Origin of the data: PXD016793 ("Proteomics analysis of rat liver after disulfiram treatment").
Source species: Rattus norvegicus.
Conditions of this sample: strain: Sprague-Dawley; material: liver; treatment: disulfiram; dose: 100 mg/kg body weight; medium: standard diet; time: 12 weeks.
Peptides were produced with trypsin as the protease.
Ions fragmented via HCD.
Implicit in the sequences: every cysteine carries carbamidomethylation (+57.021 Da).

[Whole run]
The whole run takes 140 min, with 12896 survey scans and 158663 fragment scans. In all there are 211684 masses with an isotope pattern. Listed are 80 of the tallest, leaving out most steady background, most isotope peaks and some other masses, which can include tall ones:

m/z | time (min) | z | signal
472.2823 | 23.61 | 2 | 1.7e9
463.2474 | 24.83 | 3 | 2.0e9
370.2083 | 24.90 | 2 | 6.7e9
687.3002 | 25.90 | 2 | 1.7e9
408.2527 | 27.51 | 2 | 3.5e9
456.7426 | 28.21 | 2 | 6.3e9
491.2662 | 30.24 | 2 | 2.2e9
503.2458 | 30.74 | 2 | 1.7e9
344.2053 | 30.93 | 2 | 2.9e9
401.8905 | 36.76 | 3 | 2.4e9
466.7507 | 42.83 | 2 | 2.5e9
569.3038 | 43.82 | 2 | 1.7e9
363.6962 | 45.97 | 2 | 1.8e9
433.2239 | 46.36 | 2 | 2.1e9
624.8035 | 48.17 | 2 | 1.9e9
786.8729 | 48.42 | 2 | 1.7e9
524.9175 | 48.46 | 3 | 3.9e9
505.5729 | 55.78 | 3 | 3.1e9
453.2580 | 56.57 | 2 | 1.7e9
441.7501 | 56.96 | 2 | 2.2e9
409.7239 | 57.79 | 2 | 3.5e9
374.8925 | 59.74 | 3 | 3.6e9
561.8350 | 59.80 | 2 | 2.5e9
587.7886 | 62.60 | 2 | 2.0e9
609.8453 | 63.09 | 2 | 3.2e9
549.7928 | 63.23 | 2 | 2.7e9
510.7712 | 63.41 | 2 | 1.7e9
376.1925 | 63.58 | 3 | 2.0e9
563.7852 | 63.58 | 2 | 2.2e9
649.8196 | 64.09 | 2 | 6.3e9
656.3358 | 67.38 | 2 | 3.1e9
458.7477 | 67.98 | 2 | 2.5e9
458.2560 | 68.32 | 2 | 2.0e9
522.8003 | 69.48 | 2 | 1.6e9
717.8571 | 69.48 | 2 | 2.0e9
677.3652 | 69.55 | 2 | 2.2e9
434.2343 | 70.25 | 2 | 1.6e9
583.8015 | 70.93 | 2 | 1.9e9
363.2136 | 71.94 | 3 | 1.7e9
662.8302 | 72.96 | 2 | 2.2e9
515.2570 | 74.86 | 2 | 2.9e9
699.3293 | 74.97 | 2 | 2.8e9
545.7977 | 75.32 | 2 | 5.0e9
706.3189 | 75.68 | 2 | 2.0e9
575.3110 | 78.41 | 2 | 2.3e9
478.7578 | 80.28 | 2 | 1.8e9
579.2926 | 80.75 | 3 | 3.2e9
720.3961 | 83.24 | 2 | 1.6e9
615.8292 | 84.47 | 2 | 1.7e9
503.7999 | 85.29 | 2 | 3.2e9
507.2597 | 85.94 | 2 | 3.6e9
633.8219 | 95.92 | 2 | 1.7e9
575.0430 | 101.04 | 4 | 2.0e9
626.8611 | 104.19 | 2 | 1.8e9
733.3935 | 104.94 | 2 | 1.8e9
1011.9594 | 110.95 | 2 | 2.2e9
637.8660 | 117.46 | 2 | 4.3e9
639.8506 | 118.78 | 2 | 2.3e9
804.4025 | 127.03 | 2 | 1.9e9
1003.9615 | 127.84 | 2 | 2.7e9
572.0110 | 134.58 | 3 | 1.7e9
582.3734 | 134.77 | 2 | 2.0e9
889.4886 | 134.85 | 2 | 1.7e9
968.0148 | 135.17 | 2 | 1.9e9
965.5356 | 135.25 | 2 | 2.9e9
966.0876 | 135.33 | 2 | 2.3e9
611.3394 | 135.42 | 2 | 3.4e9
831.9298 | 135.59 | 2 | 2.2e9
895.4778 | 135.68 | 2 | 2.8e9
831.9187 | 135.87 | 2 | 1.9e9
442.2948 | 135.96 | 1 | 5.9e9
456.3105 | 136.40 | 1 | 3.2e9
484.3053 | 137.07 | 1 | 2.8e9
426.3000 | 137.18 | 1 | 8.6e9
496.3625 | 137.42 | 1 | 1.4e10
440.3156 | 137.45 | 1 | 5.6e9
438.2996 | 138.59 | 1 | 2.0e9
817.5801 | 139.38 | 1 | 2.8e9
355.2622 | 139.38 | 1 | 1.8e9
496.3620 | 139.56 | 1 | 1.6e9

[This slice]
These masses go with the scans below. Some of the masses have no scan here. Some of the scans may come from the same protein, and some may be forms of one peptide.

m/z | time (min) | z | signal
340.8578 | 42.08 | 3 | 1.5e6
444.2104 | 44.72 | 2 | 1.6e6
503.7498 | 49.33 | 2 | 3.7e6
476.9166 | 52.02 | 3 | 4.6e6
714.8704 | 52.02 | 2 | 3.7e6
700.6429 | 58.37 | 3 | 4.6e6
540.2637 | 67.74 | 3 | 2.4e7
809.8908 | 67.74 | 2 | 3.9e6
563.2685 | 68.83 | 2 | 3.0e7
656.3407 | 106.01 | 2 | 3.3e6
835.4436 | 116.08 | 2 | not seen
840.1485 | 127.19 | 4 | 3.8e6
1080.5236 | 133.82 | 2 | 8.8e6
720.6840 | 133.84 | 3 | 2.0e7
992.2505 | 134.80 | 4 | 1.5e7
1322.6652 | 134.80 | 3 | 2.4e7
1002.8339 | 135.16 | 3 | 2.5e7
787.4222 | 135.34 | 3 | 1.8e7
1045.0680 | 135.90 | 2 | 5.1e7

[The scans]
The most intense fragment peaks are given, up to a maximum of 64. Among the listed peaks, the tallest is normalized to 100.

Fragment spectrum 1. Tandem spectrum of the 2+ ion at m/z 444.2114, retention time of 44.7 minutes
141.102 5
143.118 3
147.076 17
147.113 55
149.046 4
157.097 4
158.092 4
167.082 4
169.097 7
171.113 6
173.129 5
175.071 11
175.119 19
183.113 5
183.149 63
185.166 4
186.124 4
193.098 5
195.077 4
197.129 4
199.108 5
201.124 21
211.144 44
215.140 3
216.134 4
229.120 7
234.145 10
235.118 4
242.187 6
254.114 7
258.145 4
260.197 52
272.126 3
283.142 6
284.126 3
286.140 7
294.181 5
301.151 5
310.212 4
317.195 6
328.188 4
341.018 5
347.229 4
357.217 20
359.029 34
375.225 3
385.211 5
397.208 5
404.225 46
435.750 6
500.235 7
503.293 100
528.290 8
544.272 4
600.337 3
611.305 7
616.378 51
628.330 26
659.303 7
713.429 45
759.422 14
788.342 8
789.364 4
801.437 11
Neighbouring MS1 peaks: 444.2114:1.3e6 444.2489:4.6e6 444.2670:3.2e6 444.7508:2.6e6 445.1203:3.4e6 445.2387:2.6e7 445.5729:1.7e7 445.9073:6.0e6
Assignment: VEDFYSK
Match confidence: 90%
Peak annotations: {"y1": 147.11, "a2": 201.12, "y2-H2O": 216.13, "b2": 229.12, "y2": 234.15, "y3": 397.21, "y4": 544.27, "y5": 659.30, "y6": 788.34}
Likely interfering peptide: KGDIVDIK [z=2] - b2 186.12, y2 260.20, b3 301.15, y3 375.23, b6 628.33, y7 759.42

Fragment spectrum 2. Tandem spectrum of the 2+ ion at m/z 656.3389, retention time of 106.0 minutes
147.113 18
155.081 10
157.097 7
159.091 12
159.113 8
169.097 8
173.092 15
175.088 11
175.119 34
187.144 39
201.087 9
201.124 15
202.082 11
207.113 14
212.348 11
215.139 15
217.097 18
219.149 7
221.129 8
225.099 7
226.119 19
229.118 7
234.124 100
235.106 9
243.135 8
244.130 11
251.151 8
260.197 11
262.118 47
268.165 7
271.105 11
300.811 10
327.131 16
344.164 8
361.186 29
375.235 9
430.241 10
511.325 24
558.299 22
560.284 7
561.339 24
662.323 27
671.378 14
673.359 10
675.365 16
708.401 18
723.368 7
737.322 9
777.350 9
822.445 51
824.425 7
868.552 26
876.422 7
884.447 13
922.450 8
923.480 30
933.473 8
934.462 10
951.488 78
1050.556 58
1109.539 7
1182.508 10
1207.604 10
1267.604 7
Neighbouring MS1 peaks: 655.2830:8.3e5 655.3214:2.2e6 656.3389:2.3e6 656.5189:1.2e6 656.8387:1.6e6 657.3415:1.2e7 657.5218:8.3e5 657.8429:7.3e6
Assignment: NFVENFSVISR
Match confidence: 99%
Peak annotations: {"y1": 175.12, "int(IS)": 201.12, "int(FS-CO)": 207.11, "int(FS-H2O)": 217.10, "int(VE)": 229.12, "a2": 234.12, "int(FS)": 235.11, "b2": 262.12, "b3-NH3": 344.16, "b3": 361.19, "y3": 375.24, "y5": 561.34, "y6": 708.40, "y7": 822.45, "y8-H2O": 933.47, "y8-NH3": 934.46, "y8": 951.49, "y9": 1050.56}

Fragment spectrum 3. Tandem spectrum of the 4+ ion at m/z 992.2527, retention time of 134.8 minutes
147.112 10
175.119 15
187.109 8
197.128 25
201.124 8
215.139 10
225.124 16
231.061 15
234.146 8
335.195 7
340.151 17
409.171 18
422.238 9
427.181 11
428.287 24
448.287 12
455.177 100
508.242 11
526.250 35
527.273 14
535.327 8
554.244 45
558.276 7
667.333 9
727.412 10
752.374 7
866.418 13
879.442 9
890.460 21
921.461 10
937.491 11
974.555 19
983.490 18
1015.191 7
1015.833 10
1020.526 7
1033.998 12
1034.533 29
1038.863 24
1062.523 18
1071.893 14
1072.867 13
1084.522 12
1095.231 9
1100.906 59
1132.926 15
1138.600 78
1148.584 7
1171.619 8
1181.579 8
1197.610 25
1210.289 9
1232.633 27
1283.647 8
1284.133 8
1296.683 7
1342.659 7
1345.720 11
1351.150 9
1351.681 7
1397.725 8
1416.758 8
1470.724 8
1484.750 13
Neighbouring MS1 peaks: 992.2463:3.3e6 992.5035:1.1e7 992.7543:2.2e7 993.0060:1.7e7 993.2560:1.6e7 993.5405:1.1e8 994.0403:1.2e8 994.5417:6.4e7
Assignment: VYNLDFNPPQVLGVDDITGEPLVQQEDDKPEALAAR
Match confidence: 90%
Peak annotations: {"y1": 175.12, "y7": 727.41, "b6": 752.37, "b7": 866.42, "y16^2+": 890.46, "y18^2+": 983.49, "y24^2+": 1283.65, "y12": 1342.66, "y13": 1470.72}

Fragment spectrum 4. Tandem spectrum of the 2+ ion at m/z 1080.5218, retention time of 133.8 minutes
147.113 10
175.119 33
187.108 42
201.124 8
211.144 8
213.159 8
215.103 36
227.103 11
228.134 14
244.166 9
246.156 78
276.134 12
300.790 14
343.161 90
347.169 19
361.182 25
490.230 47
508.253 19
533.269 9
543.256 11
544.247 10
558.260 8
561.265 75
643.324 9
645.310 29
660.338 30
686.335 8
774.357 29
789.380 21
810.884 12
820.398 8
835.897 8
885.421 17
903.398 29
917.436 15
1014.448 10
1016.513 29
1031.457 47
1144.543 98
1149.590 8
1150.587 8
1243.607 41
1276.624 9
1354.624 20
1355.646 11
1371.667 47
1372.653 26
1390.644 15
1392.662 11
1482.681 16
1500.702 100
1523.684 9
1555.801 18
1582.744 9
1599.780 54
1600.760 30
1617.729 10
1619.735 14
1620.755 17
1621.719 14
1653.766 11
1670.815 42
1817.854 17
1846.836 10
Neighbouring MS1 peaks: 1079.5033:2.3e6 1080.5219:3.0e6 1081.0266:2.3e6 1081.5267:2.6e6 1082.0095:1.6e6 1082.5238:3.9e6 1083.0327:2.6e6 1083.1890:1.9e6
Assignment: DVQFAVEQVLQEEHFDAR
Match confidence: 99%
Peak annotations: {"y1": 175.12, "a2": 187.11, "int(VL)": 213.16, "b2": 215.10, "int(VQ)": 228.13, "y2": 246.16, "int(QF)": 276.13, "b3": 343.16, "int(QFA)": 347.17, "y3": 361.18, "b4": 490.23, "y4": 508.25, "a5": 533.27, "b5-H2O": 543.26, "b5-NH3": 544.25, "b5": 561.27, "y5": 645.31, "b6": 660.34, "y11^2+": 686.34, "y6": 774.36, "b7": 789.38, "y7": 903.40, "b8": 917.44, "b9": 1016.51, "y8": 1031.46, "y9": 1144.54, "y10": 1243.61, "y11-NH3": 1354.62, "y11": 1371.67, "y12-H2O": 1482.68, "y12": 1500.70, "y13-NH3": 1582.74, "y13": 1599.78, "y14-NH3": 1653.77, "y14": 1670.82}

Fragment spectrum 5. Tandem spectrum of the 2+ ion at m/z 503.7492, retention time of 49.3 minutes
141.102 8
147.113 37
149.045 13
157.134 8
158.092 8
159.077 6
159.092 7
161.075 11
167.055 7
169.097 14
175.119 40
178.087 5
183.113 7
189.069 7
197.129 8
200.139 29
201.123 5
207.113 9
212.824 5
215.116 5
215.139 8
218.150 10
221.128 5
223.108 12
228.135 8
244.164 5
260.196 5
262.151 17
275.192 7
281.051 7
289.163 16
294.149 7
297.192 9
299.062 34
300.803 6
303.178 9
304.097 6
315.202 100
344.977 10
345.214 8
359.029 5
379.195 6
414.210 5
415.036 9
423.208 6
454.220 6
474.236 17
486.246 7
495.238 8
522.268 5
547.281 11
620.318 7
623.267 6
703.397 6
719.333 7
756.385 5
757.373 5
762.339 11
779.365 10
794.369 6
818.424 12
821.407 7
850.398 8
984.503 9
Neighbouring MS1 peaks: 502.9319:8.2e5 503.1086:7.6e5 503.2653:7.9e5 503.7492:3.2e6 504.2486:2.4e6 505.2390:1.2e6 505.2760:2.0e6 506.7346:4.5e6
Assignment: GMDASLSPTK
Match confidence: 90%
Peak annotations: {"y1": 147.11, "a2": 161.08, "b2": 189.07, "b3": 304.10, "y3": 345.21, "precursor-NH3^2+": 495.24, "y7": 703.40, "y8": 818.42}

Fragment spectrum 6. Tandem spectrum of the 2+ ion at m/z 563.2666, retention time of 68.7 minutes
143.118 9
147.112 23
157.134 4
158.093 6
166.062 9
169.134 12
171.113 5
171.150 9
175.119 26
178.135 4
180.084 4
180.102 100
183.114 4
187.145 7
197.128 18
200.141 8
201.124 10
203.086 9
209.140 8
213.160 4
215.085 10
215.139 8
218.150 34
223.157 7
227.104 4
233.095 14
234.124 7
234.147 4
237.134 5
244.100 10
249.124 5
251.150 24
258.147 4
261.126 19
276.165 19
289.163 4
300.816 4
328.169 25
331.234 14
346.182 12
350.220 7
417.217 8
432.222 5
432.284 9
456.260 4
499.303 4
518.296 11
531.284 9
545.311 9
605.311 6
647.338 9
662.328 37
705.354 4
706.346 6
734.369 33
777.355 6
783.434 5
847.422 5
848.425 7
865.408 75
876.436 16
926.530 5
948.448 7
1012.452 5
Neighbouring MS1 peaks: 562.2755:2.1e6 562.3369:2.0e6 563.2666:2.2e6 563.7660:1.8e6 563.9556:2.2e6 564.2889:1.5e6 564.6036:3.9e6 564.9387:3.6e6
Assignment: LM[+15.9949]MSELETR
Match confidence: 99%
Peak annotations: {"y1-NH3": 158.09, "y1": 175.12, "b2-CH4SO": 197.13, "b2": 261.13, "y2": 276.17, "b3-CH4SO": 328.17, "y4": 518.30, "y5": 647.34, "y6": 734.37, "y7": 865.41, "y8-CH4SO": 948.45, "y8": 1012.45}

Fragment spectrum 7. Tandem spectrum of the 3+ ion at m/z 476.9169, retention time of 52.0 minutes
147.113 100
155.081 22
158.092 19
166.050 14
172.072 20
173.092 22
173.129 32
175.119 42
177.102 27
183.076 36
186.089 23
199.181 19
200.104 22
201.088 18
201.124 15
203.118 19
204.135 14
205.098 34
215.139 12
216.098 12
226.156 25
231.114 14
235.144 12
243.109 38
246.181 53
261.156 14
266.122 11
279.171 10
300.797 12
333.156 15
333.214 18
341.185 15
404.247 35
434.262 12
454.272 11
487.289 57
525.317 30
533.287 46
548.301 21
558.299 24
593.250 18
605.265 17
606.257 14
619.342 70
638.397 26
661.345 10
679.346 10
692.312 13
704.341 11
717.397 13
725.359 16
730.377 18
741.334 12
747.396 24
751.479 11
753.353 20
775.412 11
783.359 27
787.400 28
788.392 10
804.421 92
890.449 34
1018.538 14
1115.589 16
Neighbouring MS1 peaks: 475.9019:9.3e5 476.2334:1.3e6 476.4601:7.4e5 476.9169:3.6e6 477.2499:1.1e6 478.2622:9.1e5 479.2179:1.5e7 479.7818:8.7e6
Assignment: AGNAPKDEIESAVK
Match confidence: 99%
Peak annotations: {"y1": 147.11, "b3": 243.11, "y2": 246.18, "y4": 404.25, "y5": 533.29, "y10^2+": 558.30, "y13^2+": 679.35, "y7": 775.41, "b8": 783.36, "y8": 890.45, "y9": 1018.54, "y10": 1115.59}

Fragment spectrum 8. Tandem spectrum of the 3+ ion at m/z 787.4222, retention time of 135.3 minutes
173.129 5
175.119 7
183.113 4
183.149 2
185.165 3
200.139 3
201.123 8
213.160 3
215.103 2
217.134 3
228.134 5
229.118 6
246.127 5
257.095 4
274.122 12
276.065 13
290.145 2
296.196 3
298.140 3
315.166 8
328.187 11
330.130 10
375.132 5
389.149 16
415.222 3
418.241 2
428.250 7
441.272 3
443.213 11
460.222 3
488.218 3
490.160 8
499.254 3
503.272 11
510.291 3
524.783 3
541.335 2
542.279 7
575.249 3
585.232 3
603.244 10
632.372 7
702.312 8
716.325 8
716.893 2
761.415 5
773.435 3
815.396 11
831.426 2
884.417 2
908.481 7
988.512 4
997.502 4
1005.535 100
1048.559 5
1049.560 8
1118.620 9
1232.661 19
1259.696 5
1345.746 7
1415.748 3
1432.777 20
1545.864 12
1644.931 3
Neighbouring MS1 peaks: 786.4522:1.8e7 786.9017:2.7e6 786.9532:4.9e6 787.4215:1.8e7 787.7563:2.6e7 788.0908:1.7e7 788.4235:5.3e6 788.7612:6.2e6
Assignment: ICDVDLVISLNIPFETLKDR
Match confidence: 99%
Peak annotations: {"int(IS-CO)": 173.13, "y1": 175.12, "int(IS-H2O)": 183.11, "int(LV-CO)": 185.17, "int(LN-CO)": 200.14, "int(IS)": 201.12, "int(LV)": 213.16, "int(DV)": 215.10, "int(LN)": 228.13, "int(DL)": 229.12, "a2": 246.13, "b2": 274.12, "int(CD)": 276.07, "y2": 290.15, "int(SLN)": 315.17, "int(VDL)": 328.19, "int(DVD)": 330.13, "int(CDV)": 375.13, "b3": 389.15, "y3": 418.24, "int(ISLN)": 428.25, "int(DLVI)": 441.27, "int(DVDL)": 443.21, "a4": 460.22, "b4": 488.22, "int(CDVD)": 490.16, "y8^2+": 503.27, "a5": 575.25, "b5-H2O": 585.23, "b5": 603.24, "y5": 632.37, "b6": 716.33, "y12^2+": 716.89, "y6": 761.42, "y13^2+": 773.44, "b7": 815.40, "y7": 908.48, "y8-NH3": 988.51, "b9-H2O": 997.50, "y8": 1005.54, "y9": 1118.62, "y10": 1232.66, "y11": 1345.75, "y12-NH3": 1415.75, "y12": 1432.78, "y13": 1545.86, "y14": 1644.93}

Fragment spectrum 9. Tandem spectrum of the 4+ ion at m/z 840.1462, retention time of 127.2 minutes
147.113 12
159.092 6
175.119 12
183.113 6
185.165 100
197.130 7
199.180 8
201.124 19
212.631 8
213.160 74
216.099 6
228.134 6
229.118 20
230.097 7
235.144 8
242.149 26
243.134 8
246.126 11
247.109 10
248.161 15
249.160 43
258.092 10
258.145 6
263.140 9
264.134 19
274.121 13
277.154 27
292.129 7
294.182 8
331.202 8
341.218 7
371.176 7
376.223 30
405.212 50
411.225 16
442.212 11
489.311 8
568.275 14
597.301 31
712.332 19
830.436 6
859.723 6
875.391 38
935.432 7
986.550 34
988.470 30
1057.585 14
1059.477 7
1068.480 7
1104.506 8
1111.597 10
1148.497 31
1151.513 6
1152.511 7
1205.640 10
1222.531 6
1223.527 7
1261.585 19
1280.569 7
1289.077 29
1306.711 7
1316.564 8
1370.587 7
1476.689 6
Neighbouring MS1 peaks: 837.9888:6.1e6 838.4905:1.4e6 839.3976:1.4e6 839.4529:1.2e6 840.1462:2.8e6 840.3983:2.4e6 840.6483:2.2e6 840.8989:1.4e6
Assignment: IVYLQYPCLAPHHQCSQLCLYDWYTK at M+1
Match confidence: 85%
Other candidates: IVYLQ[+0.9840]YPCLAPHHQCSQLCLYDWYTK (prob. 10%)
A deamidated peptide is hard to tell from a heavier isotope of the unmodified one.
Peak annotations (first sequence): {"y1": 147.11, "immonium W": 159.09, "a2": 185.17, "b2": 213.16, "int(SQ)": 216.10, "int(PC-CO)": 230.10, "int(VY-CO)": 235.14, "int(LQ)": 242.15, "int(CL-CO)": 246.13, "y2": 248.16, "int(YL-CO)": 249.16, "int(PC)": 258.09, "int(VY)": 263.14, "int(QY-CO)": 264.13, "int(CL)": 274.12, "int(YL)": 277.15, "int(QY)": 292.13, "int(PCL)": 371.18, "b3": 376.22, "int(YLQ)": 405.21, "y3": 411.23, "int(PCLA)": 442.21, "b4": 489.31, "int(YLQY)": 568.28, "y4": 597.30, "y5": 712.33, "y20^3+": 859.72, "y6": 875.39, "y7": 988.47, "y16-H2O^2+": 1059.48, "y16^2+": 1068.48, "y8": 1148.50, "y18-H2O^2+": 1151.51, "y9": 1261.59, "y20-NH3^2+": 1280.57, "y20^2+": 1289.08, "y21^2+": 1370.59, "y11": 1476.69}

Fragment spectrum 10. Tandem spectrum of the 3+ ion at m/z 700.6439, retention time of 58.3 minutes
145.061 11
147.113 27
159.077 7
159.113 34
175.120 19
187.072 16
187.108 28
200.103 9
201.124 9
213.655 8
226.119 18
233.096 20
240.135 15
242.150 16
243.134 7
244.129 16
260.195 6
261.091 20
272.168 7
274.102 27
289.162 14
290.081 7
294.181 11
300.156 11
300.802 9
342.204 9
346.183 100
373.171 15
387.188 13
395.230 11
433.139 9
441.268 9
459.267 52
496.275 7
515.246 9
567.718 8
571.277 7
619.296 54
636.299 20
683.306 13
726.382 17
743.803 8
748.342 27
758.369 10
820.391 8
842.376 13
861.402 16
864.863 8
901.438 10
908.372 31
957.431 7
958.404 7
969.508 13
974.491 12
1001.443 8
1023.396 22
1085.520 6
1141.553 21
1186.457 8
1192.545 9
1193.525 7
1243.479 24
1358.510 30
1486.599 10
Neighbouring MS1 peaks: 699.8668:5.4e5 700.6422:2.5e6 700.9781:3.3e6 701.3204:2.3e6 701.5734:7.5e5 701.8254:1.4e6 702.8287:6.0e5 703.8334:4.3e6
Assignment: VSGELQKN[+0.9840]GYDCECLGGGR
Match confidence: 98%
Peak annotations: {"int(SG)": 145.06, "int(GE-CO)": 159.08, "a2": 159.11, "y1": 175.12, "int(GE)": 187.07, "b2": 187.11, "b3-H2O": 226.12, "int(LQ)": 242.15, "int(EL)": 243.13, "b3": 244.13, "int(SGE)": 274.10, "y3": 289.16, "int(CE)": 290.08, "int(GEL)": 300.16, "y4": 346.18, "b4": 373.17, "int(SGEL)": 387.19, "y5": 459.27, "y6": 619.30, "y13^2+": 743.80, "y7": 748.34, "y8": 908.37, "y9": 1023.40, "y10": 1186.46, "b11": 1192.55, "y11": 1243.48, "y12": 1358.51, "y13": 1486.60}

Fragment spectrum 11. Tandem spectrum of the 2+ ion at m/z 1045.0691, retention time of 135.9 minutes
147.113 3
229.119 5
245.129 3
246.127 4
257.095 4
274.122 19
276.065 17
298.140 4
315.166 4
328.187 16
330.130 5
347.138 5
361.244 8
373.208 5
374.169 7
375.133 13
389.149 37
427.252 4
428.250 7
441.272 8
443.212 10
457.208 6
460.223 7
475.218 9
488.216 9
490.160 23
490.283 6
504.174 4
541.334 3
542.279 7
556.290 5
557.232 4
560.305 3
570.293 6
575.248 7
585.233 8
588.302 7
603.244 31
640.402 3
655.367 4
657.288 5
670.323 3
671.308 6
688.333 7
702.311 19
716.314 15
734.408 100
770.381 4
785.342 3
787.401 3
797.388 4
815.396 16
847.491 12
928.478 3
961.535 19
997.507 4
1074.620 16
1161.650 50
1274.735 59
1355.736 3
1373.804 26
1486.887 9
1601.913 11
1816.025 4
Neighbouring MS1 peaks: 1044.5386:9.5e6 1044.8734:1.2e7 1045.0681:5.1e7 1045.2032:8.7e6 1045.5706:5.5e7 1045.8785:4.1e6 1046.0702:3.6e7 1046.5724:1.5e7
Relative to scan 8, this peptide measures about 271.12 Da lighter. Recurring here: scan 8's b2, b3, b4, b5 and b7. Shifted by that mass: that scan's y5 to 361.24 (y3 here), y6 to 490.28 (y4 here), y8 to 734.41 (y6 here), y9 to 847.49 (y7 here), y10 to 961.54 (y8 here).
Assignment: ICDVDLVISLNIPFETLK
Match confidence: 99%
Peak annotations: {"y1": 147.11, "int(DL)": 229.12, "int(PF)": 245.13, "a2": 246.13, "b2": 274.12, "int(CD)": 276.07, "int(SLN)": 315.17, "int(VDL)": 328.19, "int(DVD)": 330.13, "y3": 361.24, "int(PFE)": 374.17, "int(CDV)": 375.13, "b3": 389.15, "int(VDLV)": 427.25, "int(ISLN)": 428.25, "int(DLVI)": 441.27, "int(DVDL)": 443.21, "a4": 460.22, "int(PFET)": 475.22, "b4": 488.22, "int(CDVD)": 490.16, "y4": 490.28, "a5": 575.25, "b5-H2O": 585.23, "int(PFETL)": 588.30, "b5": 603.24, "y6": 734.41, "a7": 787.40, "b7-H2O": 797.39, "b7": 815.40, "y7": 847.49, "b8": 928.48, "y8": 961.54, "b9-H2O": 997.51, "y9": 1074.62, "y10": 1161.65, "y11": 1274.74, "y12": 1373.80, "y13": 1486.89, "y14": 1601.91}

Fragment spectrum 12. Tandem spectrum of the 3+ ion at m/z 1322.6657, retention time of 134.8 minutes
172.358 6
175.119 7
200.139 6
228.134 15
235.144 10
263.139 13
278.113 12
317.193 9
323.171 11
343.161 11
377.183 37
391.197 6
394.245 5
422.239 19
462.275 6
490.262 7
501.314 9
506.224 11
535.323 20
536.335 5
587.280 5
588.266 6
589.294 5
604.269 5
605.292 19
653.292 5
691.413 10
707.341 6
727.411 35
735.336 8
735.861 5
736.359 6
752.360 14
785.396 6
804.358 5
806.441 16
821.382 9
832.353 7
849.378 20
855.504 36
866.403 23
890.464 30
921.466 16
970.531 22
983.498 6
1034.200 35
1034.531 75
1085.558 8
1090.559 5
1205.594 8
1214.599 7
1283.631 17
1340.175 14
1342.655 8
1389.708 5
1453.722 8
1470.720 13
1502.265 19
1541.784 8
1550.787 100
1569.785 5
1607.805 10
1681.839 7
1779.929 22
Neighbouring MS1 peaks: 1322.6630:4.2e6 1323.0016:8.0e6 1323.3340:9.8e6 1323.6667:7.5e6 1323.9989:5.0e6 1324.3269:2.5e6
Same neutral mass as scan 3, at another charge and at about the same time. Recurring here: scan 3's b7, y1, y7, y12, y13, y16^2+, y18^2+ and y24^2+.
Assignment: VYNLDFNPPQVLGVDDITGEPLVQQEDDKPEALAAR
Match confidence: 99%
Peak annotations: {"y1": 175.12, "int(NL-CO)": 200.14, "int(NL)": 228.13, "a2": 235.14, "b2": 263.14, "int(YN)": 278.11, "y3": 317.19, "int(PPQ)": 323.17, "int(NLD)": 343.16, "b3": 377.18, "int(YNL)": 391.20, "int(PPQV)": 422.24, "b4": 490.26, "y5": 501.31, "int(YNLD)": 506.22, "int(PPQVL)": 535.32, "b5-H2O": 587.28, "b5-NH3": 588.27, "b5": 605.29, "y7": 727.41, "b6-NH3": 735.34, "y13^2+": 735.86, "y13^2+ isotope": 736.36, "b6": 752.36, "y14^2+": 785.40, "b7-NH3": 849.38, "y8": 855.50, "b7": 866.40, "y16^2+": 890.46, "y9": 970.53, "y18^2+": 983.50, "y10": 1085.56, "y20^2+": 1090.56, "y22^2+": 1205.59, "y11": 1214.60, "y24^2+": 1283.63, "y25^2+": 1340.18, "y12": 1342.66, "y26^2+": 1389.71, "y13": 1470.72, "y28^2+": 1502.27, "y29-H2O^2+": 1541.78, "y29^2+": 1550.79, "y14": 1569.79, "y30^2+": 1607.81, "y16": 1779.93}

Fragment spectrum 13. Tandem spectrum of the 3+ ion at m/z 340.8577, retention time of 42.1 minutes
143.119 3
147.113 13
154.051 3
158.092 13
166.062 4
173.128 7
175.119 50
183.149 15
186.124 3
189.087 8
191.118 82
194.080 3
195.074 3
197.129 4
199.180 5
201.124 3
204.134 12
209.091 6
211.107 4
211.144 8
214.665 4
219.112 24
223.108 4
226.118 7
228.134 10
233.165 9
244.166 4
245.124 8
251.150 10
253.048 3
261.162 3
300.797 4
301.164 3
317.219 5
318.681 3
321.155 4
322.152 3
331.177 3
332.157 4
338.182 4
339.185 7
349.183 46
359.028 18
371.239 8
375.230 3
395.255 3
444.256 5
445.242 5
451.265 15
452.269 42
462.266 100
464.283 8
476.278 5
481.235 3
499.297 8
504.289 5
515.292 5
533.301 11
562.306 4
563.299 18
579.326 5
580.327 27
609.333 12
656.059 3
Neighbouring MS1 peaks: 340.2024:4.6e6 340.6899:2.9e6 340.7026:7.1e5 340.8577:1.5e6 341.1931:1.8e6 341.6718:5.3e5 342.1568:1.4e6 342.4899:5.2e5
Assignment: DGVLHQPVR
Match confidence: 80%
Other candidates: anything else (prob. 20%)
Peak annotations: {"y1-NH3": 158.09, "y1": 175.12, "y3^2+": 186.12, "y5^2+": 318.68, "y3": 371.24, "y4": 499.30}

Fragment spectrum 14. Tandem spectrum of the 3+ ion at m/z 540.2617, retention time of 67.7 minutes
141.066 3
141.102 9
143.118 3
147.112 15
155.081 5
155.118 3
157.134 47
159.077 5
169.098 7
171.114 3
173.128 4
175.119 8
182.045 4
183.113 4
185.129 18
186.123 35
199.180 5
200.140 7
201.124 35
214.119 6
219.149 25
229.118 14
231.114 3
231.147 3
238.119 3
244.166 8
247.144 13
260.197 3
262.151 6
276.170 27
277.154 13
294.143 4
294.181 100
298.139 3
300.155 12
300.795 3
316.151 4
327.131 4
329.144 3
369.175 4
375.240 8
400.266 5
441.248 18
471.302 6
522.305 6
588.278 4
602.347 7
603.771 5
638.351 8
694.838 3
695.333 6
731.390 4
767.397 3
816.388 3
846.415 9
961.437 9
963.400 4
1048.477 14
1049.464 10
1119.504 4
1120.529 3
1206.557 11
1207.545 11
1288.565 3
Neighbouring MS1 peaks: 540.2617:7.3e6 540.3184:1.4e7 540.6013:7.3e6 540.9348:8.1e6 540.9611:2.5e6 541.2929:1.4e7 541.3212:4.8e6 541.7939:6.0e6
Assignment: ALDISASDDEMARPK
Match confidence: 99%
Peak annotations: {"y1": 147.11, "a2": 157.13, "b2": 185.13, "y2": 244.17, "int(DIS-H2O)": 298.14, "b3": 300.16, "int(DIS)": 316.15, "y3": 400.27, "y4": 471.30, "y5": 602.35, "y11^2+": 603.77, "y6": 731.39, "y7": 846.42, "y8": 961.44, "y9": 1048.48, "y10": 1119.50, "y11": 1206.56}

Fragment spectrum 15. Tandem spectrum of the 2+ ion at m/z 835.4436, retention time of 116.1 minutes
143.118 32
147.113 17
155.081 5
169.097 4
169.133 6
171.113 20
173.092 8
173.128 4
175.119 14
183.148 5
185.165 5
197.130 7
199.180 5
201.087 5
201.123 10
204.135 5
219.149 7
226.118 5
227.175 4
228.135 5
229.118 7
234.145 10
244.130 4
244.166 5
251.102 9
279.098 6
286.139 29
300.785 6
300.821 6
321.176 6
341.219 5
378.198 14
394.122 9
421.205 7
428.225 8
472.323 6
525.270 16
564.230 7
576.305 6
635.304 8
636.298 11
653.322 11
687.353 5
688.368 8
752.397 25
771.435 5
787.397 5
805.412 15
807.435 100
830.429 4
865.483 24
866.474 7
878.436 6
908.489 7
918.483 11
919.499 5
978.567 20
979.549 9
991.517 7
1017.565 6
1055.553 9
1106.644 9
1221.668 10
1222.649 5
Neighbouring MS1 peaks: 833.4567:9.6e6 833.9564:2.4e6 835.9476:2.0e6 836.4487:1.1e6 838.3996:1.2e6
Assignment: GIDYDKLIVQFGSSK
Match confidence: 99%
Peak annotations: {"a2": 143.12, "y1": 147.11, "b2": 171.11, "int(LI-CO)": 199.18, "int(ID-CO)": 201.12, "int(LI)": 227.18, "int(VQ)": 228.14, "int(ID)": 229.12, "y2": 234.15, "int(DK)": 244.13, "int(DY-CO)": 251.10, "int(DY)": 279.10, "b3": 286.14, "y3": 321.18, "int(IVQ)": 341.22, "y4": 378.20, "int(DYD)": 394.12, "y5": 525.27, "b5": 564.23, "y6-H2O": 635.30, "y6-NH3": 636.30, "y6": 653.32, "y7": 752.40, "b7-H2O": 787.40, "b7": 805.41, "y8": 865.48, "b8": 918.48, "y9": 978.57, "b9": 1017.57, "y10": 1106.64, "y11": 1221.67}

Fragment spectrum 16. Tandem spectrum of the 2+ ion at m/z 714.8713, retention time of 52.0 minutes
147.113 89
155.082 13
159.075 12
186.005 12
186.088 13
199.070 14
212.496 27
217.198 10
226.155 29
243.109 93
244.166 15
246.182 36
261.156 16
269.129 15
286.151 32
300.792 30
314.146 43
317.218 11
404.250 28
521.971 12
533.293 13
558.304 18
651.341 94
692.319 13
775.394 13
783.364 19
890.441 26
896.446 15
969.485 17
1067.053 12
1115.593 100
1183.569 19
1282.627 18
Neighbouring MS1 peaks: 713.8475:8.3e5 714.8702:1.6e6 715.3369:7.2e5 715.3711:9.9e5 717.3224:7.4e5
Same neutral mass as scan 7, in a different charge state and at about the same time. Shared peaks include scan 7's b8, y1, y2, y4, y5, y8, y10 and y10^2+.
Assignment: AGNAPKDEIESAVK
Match confidence: 99%
Peak annotations: {"y1": 147.11, "int(SA)": 159.08, "int(NA)": 186.09, "int(PK)": 226.16, "b3": 243.11, "y2": 246.18, "a4": 286.15, "b4": 314.15, "y3": 317.22, "y4": 404.25, "y5": 533.29, "y10^2+": 558.30, "b8": 783.36, "y8": 890.44, "b9": 896.45, "y10": 1115.59, "b12": 1183.57, "b13": 1282.63}

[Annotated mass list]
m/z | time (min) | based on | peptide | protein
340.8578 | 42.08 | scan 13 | DGVLHQPVR (uncertain) | Elp2, if the peptide is right
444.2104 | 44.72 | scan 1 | VEDFYSK | Macf1
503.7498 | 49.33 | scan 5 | GMDASLSPTK | Macf1
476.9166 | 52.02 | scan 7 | AGNAPKDEIESAVK | Wars1
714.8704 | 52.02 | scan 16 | AGNAPKDEIESAVK | Wars1
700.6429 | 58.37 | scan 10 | VSGELQKN[+0.9840]GYDCECLGGGR | Phpt1
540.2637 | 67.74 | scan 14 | ALDISASDDEMARPK | Apeh
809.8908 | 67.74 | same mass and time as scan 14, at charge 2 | ALDISASDDEMARPK | Apeh
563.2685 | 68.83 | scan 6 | LM[+15.9949]MSELETR | Ak4
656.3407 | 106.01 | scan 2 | NFVENFSVISR | Elp2
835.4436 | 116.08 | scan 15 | GIDYDKLIVQFGSSK | Wars1
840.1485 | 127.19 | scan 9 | IVYLQYPCLAPHHQCSQLCLYDWYTK at M+1 | Apeh
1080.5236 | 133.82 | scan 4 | DVQFAVEQVLQEEHFDAR | Apeh
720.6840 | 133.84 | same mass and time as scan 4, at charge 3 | DVQFAVEQVLQEEHFDAR | Apeh
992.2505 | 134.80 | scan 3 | VYNLDFNPPQVLGVDDITGEPLVQQEDDKPEALAAR | Ak4
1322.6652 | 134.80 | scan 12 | VYNLDFNPPQVLGVDDITGEPLVQQEDDKPEALAAR | Ak4
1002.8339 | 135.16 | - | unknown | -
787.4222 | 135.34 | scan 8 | ICDVDLVISLNIPFETLKDR | Ak4
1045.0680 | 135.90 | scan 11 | ICDVDLVISLNIPFETLK | Ak4

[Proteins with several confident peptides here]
- Scans 1 and 5: 2 peptides of Microtubule-actin cross-linking factor 1 (Macf1, D3ZHV2). These scans cover residues 2423-2432 and 3168-3174 of its 5430 residues.
- Scans 3, 6, 8, 11 and 12: 4 peptides of Adenylate kinase 4, mitochondrial (Ak4, Q9WUS0). These scans cover residues 72-80, 103-122 and 135-170 of its 223 residues.
- Scans 4, 9 and 14: 3 peptides of Acylamino-acid-releasing enzyme (Apeh, P13676). These scans cover residues 181-195, 314-339 and 562-579 of its 732 residues.
- Scans 7, 15 and 16: 2 peptides of Tryptophan--tRNA ligase, cytoplasmic (Wars1, Q6P7B0). These scans cover residues 32-45 and 101-115 of its 481 residues.